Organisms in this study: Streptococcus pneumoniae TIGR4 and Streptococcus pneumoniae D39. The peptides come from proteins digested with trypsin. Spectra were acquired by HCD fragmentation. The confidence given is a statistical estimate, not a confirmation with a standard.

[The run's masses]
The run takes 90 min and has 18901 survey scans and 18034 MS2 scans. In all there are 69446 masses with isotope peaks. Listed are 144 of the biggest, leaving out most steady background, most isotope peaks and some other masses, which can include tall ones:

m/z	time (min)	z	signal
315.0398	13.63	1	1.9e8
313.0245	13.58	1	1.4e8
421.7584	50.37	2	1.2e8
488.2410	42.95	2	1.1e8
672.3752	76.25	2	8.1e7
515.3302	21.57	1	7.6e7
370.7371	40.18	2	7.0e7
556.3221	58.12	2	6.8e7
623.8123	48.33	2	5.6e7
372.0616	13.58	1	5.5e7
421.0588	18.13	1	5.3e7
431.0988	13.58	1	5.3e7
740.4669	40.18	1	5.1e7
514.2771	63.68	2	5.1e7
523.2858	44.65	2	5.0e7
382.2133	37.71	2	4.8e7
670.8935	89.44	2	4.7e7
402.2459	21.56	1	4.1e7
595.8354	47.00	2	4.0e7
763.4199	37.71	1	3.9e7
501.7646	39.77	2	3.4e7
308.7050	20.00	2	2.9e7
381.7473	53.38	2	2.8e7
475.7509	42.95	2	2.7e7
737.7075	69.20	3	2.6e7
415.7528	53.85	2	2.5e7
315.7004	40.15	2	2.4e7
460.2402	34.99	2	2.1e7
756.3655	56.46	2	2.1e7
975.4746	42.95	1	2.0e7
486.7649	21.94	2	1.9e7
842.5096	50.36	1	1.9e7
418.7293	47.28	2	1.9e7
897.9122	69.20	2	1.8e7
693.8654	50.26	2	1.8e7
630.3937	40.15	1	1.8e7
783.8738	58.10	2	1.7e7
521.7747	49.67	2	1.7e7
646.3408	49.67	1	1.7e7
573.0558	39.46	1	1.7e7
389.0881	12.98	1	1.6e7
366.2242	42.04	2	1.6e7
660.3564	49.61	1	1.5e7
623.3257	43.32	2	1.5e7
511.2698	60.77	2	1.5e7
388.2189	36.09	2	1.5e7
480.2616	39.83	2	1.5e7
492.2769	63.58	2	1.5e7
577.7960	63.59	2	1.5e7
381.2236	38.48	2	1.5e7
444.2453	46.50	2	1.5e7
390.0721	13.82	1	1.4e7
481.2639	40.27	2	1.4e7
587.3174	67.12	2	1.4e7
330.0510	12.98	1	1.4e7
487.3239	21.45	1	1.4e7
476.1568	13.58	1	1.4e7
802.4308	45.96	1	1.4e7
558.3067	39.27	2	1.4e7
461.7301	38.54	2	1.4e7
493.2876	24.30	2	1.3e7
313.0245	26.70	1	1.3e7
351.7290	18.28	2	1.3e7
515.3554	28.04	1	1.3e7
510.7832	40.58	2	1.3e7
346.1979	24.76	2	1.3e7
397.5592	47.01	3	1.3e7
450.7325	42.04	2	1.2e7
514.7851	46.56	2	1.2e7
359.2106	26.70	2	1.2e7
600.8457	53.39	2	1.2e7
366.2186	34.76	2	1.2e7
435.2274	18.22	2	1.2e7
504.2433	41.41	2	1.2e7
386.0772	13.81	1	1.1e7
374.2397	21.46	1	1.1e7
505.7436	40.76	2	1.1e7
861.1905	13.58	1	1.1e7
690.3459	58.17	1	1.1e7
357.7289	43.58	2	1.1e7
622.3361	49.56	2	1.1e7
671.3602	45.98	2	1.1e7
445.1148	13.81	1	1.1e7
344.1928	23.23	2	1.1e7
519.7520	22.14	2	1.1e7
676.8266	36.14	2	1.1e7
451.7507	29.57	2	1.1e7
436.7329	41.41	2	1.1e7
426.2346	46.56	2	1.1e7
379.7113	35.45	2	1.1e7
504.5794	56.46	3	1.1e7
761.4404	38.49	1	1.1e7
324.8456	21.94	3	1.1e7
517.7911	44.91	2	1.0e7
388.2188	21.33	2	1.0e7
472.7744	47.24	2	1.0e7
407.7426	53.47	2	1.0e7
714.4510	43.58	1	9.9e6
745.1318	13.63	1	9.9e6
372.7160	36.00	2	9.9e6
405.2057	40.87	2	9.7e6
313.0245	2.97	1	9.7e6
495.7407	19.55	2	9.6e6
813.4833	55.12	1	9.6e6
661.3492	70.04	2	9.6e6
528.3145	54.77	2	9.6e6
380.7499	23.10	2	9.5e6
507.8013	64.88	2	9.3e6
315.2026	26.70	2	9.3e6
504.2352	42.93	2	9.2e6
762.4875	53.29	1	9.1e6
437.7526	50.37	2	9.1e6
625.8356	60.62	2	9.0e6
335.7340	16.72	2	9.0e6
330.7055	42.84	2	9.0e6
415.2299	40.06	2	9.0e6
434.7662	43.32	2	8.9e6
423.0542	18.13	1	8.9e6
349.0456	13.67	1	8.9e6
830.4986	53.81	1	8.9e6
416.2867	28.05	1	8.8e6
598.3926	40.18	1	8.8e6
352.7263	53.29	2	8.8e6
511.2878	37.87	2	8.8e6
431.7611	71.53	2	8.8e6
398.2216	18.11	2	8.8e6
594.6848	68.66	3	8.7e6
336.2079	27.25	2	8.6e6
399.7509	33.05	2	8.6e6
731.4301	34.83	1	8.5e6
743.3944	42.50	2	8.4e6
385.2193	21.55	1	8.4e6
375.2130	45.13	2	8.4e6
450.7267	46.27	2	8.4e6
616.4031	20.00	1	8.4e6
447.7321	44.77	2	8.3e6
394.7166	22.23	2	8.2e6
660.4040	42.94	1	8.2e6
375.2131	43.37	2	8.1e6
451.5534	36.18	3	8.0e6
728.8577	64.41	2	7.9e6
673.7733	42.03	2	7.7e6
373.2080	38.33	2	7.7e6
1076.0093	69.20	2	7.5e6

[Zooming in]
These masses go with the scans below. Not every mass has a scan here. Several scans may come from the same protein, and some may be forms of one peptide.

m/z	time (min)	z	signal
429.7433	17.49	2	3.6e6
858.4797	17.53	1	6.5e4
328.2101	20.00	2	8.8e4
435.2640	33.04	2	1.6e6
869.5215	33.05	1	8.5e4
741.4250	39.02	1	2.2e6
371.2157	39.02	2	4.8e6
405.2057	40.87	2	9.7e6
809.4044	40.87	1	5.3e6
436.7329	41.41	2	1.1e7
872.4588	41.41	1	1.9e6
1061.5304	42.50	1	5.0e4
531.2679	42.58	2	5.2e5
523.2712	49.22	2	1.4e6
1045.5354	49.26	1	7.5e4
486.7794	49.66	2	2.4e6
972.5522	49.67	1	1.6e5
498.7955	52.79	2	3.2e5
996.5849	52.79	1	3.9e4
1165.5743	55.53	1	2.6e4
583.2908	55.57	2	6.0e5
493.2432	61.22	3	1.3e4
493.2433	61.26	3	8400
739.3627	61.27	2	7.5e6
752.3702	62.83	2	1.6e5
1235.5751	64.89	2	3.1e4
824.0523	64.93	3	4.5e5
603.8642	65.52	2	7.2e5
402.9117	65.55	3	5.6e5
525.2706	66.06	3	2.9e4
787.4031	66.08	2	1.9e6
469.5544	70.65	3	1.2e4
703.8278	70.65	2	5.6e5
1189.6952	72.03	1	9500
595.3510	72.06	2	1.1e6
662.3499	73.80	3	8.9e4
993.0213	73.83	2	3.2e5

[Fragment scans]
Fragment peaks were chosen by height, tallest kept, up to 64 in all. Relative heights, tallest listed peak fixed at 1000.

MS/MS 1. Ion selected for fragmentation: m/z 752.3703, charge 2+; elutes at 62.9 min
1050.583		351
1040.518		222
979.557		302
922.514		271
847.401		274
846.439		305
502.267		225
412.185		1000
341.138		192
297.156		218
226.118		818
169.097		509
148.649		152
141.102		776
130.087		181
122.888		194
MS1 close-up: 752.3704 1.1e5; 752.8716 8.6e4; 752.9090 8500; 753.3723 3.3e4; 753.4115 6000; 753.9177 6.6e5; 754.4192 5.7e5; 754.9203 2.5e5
Candidate peptides:
1) (+26.02)-AAGADFVGEDDLVAK - low, 40%
2) none of these - low, 60%
Source protein: Large ribosomal subunit protein uL1 (rplA, Q04LP6), if the peptide is right
Ion assignments: y1-NH3 (130.087); a2 (141.102); b2 (169.097); b3 (226.118); b4 (297.156); b5 (412.185)

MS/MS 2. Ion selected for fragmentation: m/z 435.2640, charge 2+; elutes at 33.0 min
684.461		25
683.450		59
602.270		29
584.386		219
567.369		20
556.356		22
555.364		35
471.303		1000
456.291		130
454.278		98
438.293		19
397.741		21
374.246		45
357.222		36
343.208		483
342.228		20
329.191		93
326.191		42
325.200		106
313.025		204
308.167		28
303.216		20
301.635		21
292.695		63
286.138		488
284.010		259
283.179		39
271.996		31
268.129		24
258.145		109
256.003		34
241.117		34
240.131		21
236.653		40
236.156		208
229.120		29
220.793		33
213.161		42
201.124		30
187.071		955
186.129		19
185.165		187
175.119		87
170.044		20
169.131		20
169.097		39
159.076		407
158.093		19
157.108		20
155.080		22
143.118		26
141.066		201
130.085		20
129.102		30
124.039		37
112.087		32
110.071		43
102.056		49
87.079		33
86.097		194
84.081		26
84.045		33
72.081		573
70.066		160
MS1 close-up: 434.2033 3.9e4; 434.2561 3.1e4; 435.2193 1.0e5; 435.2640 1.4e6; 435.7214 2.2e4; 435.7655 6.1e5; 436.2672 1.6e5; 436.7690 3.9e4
Candidate peptides:
1) GEVLPARK - very high, 99%
Source protein: Small ribosomal subunit protein uS3 (rpsC, Q04MN0)
Ion assignments: Imm-P (70.066); Imm-V (72.081); Imm-E-H2O (84.045); Imm-K-NH3 (84.081); Imm-L/I (86.097); Imm-E (102.056); Imm-R-NH3 (112.087); y1-H2O (129.102); y1-NH3 (130.085); a2 (159.076); int(PA) (169.097); b2 (187.071); y4²⁺ (236.156); a3 (258.145); b3-H2O (268.129); b3 (286.138); y5²⁺ (292.695); y2 (303.216); y6²⁺ (342.228); y3-NH3 (357.222); y3 (374.246); y7-H2O²⁺ (397.741); y4-NH3 (454.278); y4 (471.303); y5-NH3 (567.369); y5 (584.386); y6 (683.450)

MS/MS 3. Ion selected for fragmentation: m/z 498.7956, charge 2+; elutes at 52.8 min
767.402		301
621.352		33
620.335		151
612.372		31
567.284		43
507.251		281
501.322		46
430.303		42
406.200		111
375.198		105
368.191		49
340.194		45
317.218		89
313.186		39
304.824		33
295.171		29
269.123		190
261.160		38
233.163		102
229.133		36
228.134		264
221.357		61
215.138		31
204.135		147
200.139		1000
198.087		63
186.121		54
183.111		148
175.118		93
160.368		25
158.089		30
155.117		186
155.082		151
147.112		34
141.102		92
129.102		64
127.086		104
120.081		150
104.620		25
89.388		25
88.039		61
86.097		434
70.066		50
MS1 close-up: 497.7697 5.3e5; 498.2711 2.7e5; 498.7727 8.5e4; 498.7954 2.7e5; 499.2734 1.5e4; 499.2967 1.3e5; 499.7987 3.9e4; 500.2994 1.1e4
Candidate peptides:
1) (+26.02)-AGNVQAIIGK - high, 90%
Source protein: Large ribosomal subunit protein uL1 (rplA, Q04LP6)
Ion assignments: a1 (70.066); Imm-L/I (86.097); a2 (127.086); y1-H2O (129.102); y1 (147.112); b2 (155.082); y2-H2O (186.121); y2 (204.135); b3 (269.123); int(QAI) (313.186); y3 (317.218); b4 (368.191); y4 (430.303); b6 (567.284); y6-NH3 (612.372)

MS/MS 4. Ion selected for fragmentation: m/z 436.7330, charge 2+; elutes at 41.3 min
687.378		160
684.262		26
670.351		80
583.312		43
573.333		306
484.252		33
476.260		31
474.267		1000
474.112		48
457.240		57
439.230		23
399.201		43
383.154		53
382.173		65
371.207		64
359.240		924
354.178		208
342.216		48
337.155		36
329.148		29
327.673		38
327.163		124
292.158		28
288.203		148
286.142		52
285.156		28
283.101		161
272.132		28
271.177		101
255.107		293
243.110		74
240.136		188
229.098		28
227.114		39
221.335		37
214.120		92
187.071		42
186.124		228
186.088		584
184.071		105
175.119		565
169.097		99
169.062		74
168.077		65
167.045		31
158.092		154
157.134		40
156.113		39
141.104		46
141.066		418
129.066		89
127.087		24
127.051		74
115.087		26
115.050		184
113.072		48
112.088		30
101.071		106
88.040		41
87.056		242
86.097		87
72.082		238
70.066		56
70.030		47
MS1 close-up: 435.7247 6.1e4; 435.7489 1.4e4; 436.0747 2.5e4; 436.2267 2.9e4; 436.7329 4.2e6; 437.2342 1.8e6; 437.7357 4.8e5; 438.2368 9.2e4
Candidate peptides:
1) GGANVDALR - very high, 99%
Source protein: Small ribosomal subunit protein uS3 (rpsC, Q04MN0)
Ion assignments: Imm-V (72.082); Imm-L/I (86.097); a2 (87.056); Imm-D (88.040); int(GA-CO) (101.071); Imm-R-NH3 (112.088); b2 (115.050); int(GA) (129.066); a3 (158.092); b3-H2O (168.077); y1 (175.119); b3 (186.088); int(NV-CO) (186.124); int(DA) (187.071); int(NV) (214.120); int(GAN) (243.110); y2-NH3 (271.177); b4-NH3 (283.101); int(ANV) (285.156); int(VDA) (286.142); y2 (288.203); int(NVD) (329.148); y3-NH3 (342.216); y3 (359.240); b5-NH3 (382.173); b5 (399.201); y4-NH3 (457.240); y4 (474.267); y5 (573.333); y6-NH3 (670.351); y6 (687.378)

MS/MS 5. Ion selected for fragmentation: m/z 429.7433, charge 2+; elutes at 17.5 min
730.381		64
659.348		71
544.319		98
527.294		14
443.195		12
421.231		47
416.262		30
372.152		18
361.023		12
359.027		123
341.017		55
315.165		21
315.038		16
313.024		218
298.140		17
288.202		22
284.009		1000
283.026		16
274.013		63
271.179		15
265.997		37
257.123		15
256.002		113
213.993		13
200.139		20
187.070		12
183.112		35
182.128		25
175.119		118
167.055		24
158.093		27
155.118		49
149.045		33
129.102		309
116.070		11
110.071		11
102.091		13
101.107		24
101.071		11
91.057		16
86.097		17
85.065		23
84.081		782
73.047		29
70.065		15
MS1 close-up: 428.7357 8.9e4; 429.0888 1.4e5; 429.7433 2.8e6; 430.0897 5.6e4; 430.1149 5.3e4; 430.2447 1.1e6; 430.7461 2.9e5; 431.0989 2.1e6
Candidate peptides:
1) KADQQIR - very high, 99%
Source protein: Large ribosomal subunit protein uL1 (rplA, Q04LP6)
Ion assignments: Imm-K-NH3 (84.081); Imm-L/I (86.097); Imm-Q (101.071); a1 (101.107); y1-NH3 (158.093); y1 (175.119); b2-H2O (182.128); b2-NH3 (183.112); b2 (200.139); y2-NH3 (271.179); y2 (288.202); b3-NH3 (298.140); b3 (315.165); y3 (416.262); prec-NH3²⁺ (421.231); y4-NH3 (527.294); y4 (544.319); y5 (659.348); y6 (730.381)

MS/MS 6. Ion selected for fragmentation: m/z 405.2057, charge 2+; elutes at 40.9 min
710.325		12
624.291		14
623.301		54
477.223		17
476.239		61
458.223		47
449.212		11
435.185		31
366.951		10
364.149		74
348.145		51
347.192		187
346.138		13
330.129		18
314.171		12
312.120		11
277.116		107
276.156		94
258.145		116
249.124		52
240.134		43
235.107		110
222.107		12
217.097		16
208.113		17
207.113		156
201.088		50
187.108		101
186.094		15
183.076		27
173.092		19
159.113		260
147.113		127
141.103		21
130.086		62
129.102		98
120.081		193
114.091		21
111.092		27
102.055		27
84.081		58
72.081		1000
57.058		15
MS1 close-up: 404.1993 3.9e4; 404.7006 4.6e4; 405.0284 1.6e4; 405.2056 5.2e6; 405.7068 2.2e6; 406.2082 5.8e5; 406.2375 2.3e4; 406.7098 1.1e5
Candidate peptides:
1) VSFEAEK - very high, 99%
Source protein: Large ribosomal subunit protein uL1 (rplA, Q04LP6)
Ion assignments: Imm-V (72.081); Imm-K-NH3 (84.081); Imm-E (102.055); Imm-F (120.081); y1-H2O (129.102); y1-NH3 (130.086); y1 (147.113); a2 (159.113); int(EA-CO) (173.092); int(EA-H2O) (183.076); b2 (187.108); int(EA) (201.088); int(SF-CO) (207.113); int(SF-H2O) (217.097); int(SF) (235.107); y2-H2O (258.145); y2 (276.156); int(EAE-H2O) (312.120); int(EAE) (330.129); int(SFE-H2O) (346.138); y3 (347.192); int(SFE) (364.149); int(SFEA) (435.185); y4-H2O (458.223); y4 (476.239); y5 (623.301)

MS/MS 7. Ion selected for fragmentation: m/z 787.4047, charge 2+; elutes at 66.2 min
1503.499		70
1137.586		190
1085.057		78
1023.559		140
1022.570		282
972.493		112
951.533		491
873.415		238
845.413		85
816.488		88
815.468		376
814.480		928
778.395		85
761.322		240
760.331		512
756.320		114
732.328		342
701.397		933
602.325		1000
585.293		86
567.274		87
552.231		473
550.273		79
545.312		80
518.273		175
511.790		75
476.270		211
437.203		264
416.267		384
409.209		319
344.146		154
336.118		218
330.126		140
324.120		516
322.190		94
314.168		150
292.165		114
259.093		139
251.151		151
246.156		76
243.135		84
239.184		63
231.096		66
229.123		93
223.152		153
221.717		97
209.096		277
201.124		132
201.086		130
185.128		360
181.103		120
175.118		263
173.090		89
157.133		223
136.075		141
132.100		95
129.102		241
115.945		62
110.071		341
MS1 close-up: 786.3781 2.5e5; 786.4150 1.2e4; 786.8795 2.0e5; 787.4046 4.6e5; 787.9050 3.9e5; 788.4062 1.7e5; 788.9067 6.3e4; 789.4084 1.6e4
Candidate peptides:
1) (-17.03)-QPDLDAHLVGEGIAR - very high, 99%
Source protein: Small ribosomal subunit protein uS3 (rpsC, Q04MN0)
Ion assignments: Imm-H (110.071); int(IA-CO) (157.133); y1 (175.118); int(IA) (185.128); y2 (246.156); int(HL) (251.151); int(AHL) (322.190); b3 (324.120); int(DLD) (344.146); a4 (409.209); y4 (416.267); b4 (437.203); y9²⁺ (476.270); y10²⁺ (511.790); y5 (545.312); b5 (552.231); y6-NH3 (585.293); y6 (602.325); y7 (701.397); a7 (732.328); b7 (760.331); prec-H2O²⁺ (778.395); y8 (814.480); a8 (845.413); b8 (873.415); y9 (951.533); b9 (972.493); y10 (1022.570); y11 (1137.586)

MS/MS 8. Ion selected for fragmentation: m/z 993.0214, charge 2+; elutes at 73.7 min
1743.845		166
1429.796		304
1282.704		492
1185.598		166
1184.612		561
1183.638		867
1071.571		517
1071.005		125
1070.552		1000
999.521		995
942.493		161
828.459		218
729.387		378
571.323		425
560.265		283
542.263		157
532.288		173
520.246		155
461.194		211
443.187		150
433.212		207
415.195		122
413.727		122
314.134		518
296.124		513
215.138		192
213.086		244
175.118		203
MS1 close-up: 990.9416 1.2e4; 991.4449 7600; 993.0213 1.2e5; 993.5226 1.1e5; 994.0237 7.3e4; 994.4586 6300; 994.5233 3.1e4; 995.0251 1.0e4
Candidate peptides:
1) ELPDTFVIAGNVGTPEAVR - very high, 99%
Source protein: GMP reductase (guaC, Q04K71)
Ion assignments: y1 (175.118); int(PD) (213.086); a2 (215.138); int(PDT-H2O) (296.124); int(PDT) (314.134); y5 (571.323); y7 (729.387); y8 (828.459); y9 (942.493); y10 (999.521); y11 (1070.552); y12 (1183.638); y13 (1282.704); y14 (1429.796)

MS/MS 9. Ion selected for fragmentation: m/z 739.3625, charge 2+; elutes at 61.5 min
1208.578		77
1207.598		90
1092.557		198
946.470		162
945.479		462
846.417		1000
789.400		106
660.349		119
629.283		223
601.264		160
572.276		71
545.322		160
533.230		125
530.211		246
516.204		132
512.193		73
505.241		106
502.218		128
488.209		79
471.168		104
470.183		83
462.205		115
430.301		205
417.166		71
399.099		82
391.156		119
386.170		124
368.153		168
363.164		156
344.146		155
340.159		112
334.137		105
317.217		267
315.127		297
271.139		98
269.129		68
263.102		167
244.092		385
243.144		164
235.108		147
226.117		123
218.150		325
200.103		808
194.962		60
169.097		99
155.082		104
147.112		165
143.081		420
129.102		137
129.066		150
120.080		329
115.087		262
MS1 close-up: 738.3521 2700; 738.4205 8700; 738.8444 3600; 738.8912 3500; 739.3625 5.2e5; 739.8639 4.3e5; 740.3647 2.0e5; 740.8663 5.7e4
Candidate peptides:
1) AAGADFVGEDDLVAK - very high, 99%
Source protein: Large ribosomal subunit protein uL1 (rplA, Q04LP6)
Ion assignments: a2 (115.087); Imm-F (120.080); int(AG) (129.066); y1-H2O (129.102); b2 (143.081); y1 (147.112); b3 (200.103); y2 (218.150); int(DF-CO) (235.108); a4 (243.144); int(GAD) (244.092); int(DF) (263.102); b4 (271.139); int(AGAD) (315.127); y3 (317.217); int(ADF) (334.137); int(DDL) (344.146); b5-H2O (368.153); b5 (386.170); y4 (430.301); a6 (505.241); b6 (533.230); y5 (545.322); y6 (660.349); y7 (789.400); y8 (846.417); y9 (945.479); y10 (1092.557); y11 (1207.598)

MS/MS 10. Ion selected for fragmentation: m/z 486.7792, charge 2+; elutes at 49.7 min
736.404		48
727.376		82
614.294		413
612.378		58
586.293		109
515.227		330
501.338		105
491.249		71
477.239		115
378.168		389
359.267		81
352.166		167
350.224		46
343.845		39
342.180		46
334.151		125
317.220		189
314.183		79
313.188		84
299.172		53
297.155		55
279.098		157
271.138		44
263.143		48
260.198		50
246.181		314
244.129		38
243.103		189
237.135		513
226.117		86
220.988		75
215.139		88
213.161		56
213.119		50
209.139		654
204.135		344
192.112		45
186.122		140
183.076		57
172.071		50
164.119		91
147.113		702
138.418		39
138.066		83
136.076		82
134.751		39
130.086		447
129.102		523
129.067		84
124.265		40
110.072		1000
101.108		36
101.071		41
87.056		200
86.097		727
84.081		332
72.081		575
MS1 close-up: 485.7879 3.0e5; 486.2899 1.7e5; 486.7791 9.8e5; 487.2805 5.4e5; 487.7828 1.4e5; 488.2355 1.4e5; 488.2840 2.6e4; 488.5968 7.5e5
Candidate peptides:
1) HVDYVIVK - very high, 99%
Source protein: GMP reductase (guaC, Q04K71)
Ion assignments: Imm-V (72.081); Imm-K-NH3 (84.081); Imm-L/I (86.097); Imm-K (101.108); Imm-H (110.072); y1-H2O (129.102); y1-NH3 (130.086); Imm-Y (136.076); y1 (147.113); a2 (209.139); int(VI) (213.161); b2 (237.135); y2 (246.181); int(DY) (279.098); b3-H2O (334.151); b3 (352.166); y3 (359.267); int(VDY) (378.168); int(DYVI) (491.249); b4 (515.227); b5 (614.294); b6 (727.376)

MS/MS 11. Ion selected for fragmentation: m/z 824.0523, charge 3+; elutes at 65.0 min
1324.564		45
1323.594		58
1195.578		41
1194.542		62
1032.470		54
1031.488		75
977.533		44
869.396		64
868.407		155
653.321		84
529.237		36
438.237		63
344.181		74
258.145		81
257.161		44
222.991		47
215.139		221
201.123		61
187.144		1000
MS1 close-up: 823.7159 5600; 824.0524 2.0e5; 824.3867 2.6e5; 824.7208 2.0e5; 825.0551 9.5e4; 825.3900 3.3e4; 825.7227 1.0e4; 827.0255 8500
Candidate peptides:
1) TIEVDGEQFKEYYGSASQYQK - high, 90%
Source protein: GMP reductase (guaC, Q04K71)
Ion assignments: a2 (187.144); b2 (215.139); y2-H2O (257.161); y2-NH3 (258.145); b3 (344.181); y3 (438.237); y5 (653.321); y8 (868.407); y9 (1031.488); y10 (1194.542); y11 (1323.594)

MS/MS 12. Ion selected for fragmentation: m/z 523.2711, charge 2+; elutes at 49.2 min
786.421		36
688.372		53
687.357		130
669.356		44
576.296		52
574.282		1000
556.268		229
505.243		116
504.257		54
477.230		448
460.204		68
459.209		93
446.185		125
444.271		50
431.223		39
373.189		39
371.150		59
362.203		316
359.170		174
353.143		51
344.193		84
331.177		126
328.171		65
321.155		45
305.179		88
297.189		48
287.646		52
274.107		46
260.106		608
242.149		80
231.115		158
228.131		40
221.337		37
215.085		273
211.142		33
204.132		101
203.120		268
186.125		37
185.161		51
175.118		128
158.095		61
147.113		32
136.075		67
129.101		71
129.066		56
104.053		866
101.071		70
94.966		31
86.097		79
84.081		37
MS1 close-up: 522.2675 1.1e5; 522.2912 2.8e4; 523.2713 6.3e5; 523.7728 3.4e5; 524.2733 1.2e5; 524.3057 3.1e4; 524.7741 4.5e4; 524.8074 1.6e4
Candidate peptides:
1) GAMVLPN(+0.98)GTGK - very high, 99%
Source protein: Large ribosomal subunit protein uL1 (rplA, Q04LP6)
Ion assignments: Imm-K-NH3 (84.081); Imm-L/I (86.097); a2 (101.071); Imm-M (104.053); b2 (129.066); y1-H2O (129.101); y1 (147.113); y2-H2O (186.125); int(MV-CO) (203.120); y2 (204.132); int(LP) (211.142); int(MV) (231.115); b3 (260.106); y6²⁺ (287.646); y3 (305.179); a4 (331.177); y7²⁺ (344.193); b4 (359.170); y4 (362.203); y5-NH3 (460.204); y5 (477.230); y6-H2O (556.268); y6 (574.282); y7-H2O (669.356); y7 (687.357); y8 (786.421)

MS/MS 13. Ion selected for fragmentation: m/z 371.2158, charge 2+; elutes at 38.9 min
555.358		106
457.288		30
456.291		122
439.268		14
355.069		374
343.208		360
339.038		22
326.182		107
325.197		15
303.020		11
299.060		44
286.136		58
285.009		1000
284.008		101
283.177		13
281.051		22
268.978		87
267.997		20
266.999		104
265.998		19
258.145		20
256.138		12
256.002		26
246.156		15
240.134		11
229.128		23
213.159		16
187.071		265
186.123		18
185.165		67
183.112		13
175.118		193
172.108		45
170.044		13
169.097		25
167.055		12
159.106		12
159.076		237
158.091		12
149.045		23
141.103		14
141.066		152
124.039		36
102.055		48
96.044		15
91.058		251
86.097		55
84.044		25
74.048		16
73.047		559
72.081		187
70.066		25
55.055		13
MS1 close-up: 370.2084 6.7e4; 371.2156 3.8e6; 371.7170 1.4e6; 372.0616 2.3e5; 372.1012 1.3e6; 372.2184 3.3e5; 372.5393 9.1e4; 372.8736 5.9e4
Relative to scan 2, this peptide measures about 128.10 Da lighter. The peaks in common include that scan's b2 and b3. Shifted by that mass: that scan's y2 to 175.118 (y1 here), y3 to 246.156 (y2 here), y4 to 343.208 (y3 here), y5 to 456.291 (y4 here), y6 to 555.358 (y5 here).
Candidate peptides:
1) GEVLPAR - very high, 99%
Source protein: Small ribosomal subunit protein uS3 (rpsC, Q04MN0)
Ion assignments: Imm-P (70.066); Imm-V (72.081); Imm-E-H2O (84.044); Imm-L/I (86.097); Imm-E (102.055); y1-NH3 (158.091); a2 (159.076); y1 (175.118); b2 (187.071); y2-NH3 (229.128); y2 (246.156); a3 (258.145); b3 (286.136); y3-H2O (325.197); y3-NH3 (326.182); y3 (343.208); y4-NH3 (439.268); y4 (456.291); y5 (555.358)

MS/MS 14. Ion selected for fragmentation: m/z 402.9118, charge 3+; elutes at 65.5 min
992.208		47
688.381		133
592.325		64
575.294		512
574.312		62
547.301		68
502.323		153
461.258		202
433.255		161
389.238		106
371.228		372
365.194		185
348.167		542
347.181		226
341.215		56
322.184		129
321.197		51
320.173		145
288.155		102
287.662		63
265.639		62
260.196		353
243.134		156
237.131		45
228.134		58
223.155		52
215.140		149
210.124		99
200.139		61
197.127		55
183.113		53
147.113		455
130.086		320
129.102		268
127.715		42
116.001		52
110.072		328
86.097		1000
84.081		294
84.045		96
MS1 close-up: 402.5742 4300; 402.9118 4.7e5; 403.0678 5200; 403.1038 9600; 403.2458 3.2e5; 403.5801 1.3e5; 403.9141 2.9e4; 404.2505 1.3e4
Candidate peptides:
1) QVHINIIEIK - very high, 99%
Source protein: Small ribosomal subunit protein uS3 (rpsC, Q04MN0)
Ion assignments: Imm-E-H2O (84.045); Imm-K-NH3 (84.081); Imm-L/I (86.097); Imm-H (110.072); y1-H2O (129.102); y1-NH3 (130.086); y1 (147.113); a2 (200.139); b2-H2O (210.124); int(IE-CO) (215.140); b2 (228.134); int(IE) (243.134); y2 (260.196); b5-H2O²⁺ (287.662); b5-NH3²⁺ (288.155); int(INI) (341.215); b3-H2O (347.181); b3-NH3 (348.167); b3 (365.194); y3-H2O (371.228); y3 (389.238); y4 (502.323); b5-H2O (574.312); b5-NH3 (575.294); b5 (592.325); b6-NH3 (688.381)

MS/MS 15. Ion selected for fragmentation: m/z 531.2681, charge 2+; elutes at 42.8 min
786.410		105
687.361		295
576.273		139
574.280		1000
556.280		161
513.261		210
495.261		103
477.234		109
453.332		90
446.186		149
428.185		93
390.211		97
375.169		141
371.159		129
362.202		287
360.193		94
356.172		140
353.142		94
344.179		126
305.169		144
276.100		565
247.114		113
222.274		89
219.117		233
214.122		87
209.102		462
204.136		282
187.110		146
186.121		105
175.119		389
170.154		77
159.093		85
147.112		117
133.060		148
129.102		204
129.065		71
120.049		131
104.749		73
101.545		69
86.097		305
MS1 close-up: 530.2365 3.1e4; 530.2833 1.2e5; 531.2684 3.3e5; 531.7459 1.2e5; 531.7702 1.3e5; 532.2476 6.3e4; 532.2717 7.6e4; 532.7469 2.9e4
Compared with scan 12, the neutral mass is about 15.99 Da heavier. Shared peaks include scan 12's b2, y1, y2, y4, y5, y6 and y7. Shifted by that mass: that scan's b3 to 276.100, b4 to 375.169.
Candidate peptides:
1) GAM(+15.99)VLPN(+0.98)GTGK - very high, 99%
Source protein: Large ribosomal subunit protein uL1 (rplA, Q04LP6)
Ion assignments: Imm-L/I (86.097); b2 (129.065); y1-H2O (129.102); y1 (147.112); y2-H2O (186.121); y2-NH3 (187.110); y2 (204.136); b3 (276.100); int(M(+15.99)VL) (360.193); y4 (362.202); b4 (375.169); y5 (477.234); y6 (574.280); y7 (687.361)

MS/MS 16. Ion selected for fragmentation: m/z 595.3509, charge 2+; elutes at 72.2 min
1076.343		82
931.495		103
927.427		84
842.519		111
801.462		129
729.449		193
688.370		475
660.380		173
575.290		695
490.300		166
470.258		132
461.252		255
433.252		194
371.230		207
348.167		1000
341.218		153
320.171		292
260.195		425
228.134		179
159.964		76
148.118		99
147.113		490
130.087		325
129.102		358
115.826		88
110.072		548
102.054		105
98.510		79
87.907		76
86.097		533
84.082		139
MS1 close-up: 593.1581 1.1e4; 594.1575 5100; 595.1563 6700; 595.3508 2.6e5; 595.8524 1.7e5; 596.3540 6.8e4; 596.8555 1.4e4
Against scan 14, the neutral mass is about 17.03 Da lighter. The peaks in common include that scan's y1 and y2. Shifted by that mass: that scan's b3 to 348.167, b5 to 575.290.
Candidate peptides:
1) (-17.03)-QVHINIIEIK - very high, 99%
Source protein: Small ribosomal subunit protein uS3 (rpsC, Q04MN0)
Ion assignments: Imm-K-NH3 (84.082); Imm-L/I (86.097); Imm-E (102.054); Imm-H (110.072); y1-H2O (129.102); y1-NH3 (130.087); y1 (147.113); int(IN) (228.134); y2 (260.195); a3 (320.171); int(INI) (341.218); b3 (348.167); y3-H2O (371.230); a4 (433.252); b4 (461.252); int(NIIE) (470.258); y8²⁺ (490.300); b5 (575.290); a6 (660.380); b6 (688.370); y6 (729.449); b7 (801.462); y7 (842.519)

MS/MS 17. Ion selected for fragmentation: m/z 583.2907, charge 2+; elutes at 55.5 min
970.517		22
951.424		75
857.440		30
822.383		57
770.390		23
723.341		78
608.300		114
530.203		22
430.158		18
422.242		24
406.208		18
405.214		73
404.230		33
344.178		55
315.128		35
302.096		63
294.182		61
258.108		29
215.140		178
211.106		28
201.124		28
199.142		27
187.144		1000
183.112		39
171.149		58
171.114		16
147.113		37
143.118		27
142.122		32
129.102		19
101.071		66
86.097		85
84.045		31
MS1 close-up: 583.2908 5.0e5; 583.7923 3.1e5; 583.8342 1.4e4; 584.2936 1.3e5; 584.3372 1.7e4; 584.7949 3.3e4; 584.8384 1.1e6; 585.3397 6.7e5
Candidate peptides:
1) TIEVDGEQFK - very high, 99%
Source protein: GMP reductase (guaC, Q04K71)
Ion assignments: Imm-E-H2O (84.045); Imm-L/I (86.097); Imm-Q (101.071); y1-H2O (129.102); y1 (147.113); a2 (187.144); b2 (215.140); int(EQ) (258.108); y2 (294.182); int(DGE) (302.096); int(GEQ) (315.128); b3 (344.178); y3-H2O (404.230); y3-NH3 (405.214); y3 (422.242); int(DGEQ) (430.158); y5 (608.300); y6 (723.341); y7 (822.383); y8 (951.424)

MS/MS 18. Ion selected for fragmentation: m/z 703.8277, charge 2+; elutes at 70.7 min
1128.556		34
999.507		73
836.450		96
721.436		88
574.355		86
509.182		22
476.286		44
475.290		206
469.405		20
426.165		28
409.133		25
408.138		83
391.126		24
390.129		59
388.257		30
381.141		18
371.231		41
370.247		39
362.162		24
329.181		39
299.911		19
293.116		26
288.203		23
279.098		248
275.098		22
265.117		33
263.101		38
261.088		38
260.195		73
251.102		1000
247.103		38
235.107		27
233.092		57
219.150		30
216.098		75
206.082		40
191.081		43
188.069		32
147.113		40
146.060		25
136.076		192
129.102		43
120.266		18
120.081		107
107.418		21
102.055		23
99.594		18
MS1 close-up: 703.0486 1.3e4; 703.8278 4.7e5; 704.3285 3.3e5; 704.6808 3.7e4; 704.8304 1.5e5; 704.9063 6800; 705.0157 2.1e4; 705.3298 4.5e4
Candidate peptides:
1) DYEYDFVSQLK - very high, 99%
Source protein: GMP reductase (guaC, Q04K71)
Ion assignments: Imm-E (102.055); Imm-F (120.081); y1-H2O (129.102); Imm-Y (136.076); y1 (147.113); int(SQ) (216.098); int(DF-CO) (235.107); a2 (251.102); y2 (260.195); b2-H2O (261.088); int(DF) (263.101); b2 (279.098); int(SQL) (329.181); y3-H2O (370.247); y3-NH3 (371.231); y3 (388.257); b3-H2O (390.129); b3 (408.138); int(YDF) (426.165); y4 (475.290); y5 (574.355); y6 (721.436); y7 (836.450); y8 (999.507); y9 (1128.556)

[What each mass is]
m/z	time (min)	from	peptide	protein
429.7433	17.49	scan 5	KADQQIR	rplA
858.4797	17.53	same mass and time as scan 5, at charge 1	KADQQIR	rplA
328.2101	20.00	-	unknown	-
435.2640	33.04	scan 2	GEVLPARK	rpsC
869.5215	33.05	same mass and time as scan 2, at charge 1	GEVLPARK	rpsC
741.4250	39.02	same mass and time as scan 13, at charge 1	GEVLPAR	rpsC
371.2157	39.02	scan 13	GEVLPAR	rpsC
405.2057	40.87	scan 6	VSFEAEK	rplA
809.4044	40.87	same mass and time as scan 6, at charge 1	VSFEAEK	rplA
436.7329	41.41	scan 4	GGANVDALR	rpsC
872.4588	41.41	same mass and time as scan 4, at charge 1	GGANVDALR	rpsC
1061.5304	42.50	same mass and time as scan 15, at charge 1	GAM(+15.99)VLPN(+0.98)GTGK	rplA
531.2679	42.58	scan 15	GAM(+15.99)VLPN(+0.98)GTGK	rplA
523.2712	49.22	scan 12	GAMVLPN(+0.98)GTGK	rplA
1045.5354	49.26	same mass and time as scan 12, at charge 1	GAMVLPN(+0.98)GTGK	rplA
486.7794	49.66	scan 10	HVDYVIVK	guaC
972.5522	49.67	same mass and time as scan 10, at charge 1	HVDYVIVK	guaC
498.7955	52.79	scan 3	(+26.02)-AGNVQAIIGK	rplA
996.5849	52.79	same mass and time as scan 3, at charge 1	(+26.02)-AGNVQAIIGK	rplA
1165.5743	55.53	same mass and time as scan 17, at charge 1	TIEVDGEQFK	guaC
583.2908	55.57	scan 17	TIEVDGEQFK	guaC
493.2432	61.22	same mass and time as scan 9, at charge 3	AAGADFVGEDDLVAK	rplA
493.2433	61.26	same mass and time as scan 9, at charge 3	AAGADFVGEDDLVAK	rplA
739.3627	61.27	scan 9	AAGADFVGEDDLVAK	rplA
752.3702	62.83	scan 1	(+26.02)-AAGADFVGEDDLVAK (only a guess)	rplA, if the peptide is right
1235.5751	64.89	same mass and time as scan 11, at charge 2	TIEVDGEQFKEYYGSASQYQK	guaC
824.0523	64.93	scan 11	TIEVDGEQFKEYYGSASQYQK	guaC
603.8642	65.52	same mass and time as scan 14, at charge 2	QVHINIIEIK	rpsC
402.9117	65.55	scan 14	QVHINIIEIK	rpsC
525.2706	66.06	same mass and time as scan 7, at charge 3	(-17.03)-QPDLDAHLVGEGIAR	rpsC
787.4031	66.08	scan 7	(-17.03)-QPDLDAHLVGEGIAR	rpsC
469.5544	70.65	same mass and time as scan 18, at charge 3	DYEYDFVSQLK	guaC
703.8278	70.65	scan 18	DYEYDFVSQLK	guaC
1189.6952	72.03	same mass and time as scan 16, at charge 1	(-17.03)-QVHINIIEIK	rpsC
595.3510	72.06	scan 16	(-17.03)-QVHINIIEIK	rpsC
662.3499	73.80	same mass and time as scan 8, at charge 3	ELPDTFVIAGNVGTPEAVR	guaC
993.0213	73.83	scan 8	ELPDTFVIAGNVGTPEAVR	guaC

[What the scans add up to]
- Scans 2, 4, 7, 13, 14 and 16: 5 peptides of Small ribosomal subunit protein uS3 (rpsC, Q04MN0). These scans cover residues 79-87, 97-121 and 204-211 of its 217 residues.
- Scans 3, 5, 6, 9, 12 and 15: 5 peptides of Large ribosomal subunit protein uL1 (rplA, Q04LP6). These scans cover residues 54-71, 89-103 and 168-184 of its 229 residues. Scan 1 may belong here too.
- Scans 8, 10, 11, 17 and 18: 5 peptides of GMP reductase (guaC, Q04K71). These scans cover residues 99-109, 138-156, 244-264 and 311-318 of its 328 residues.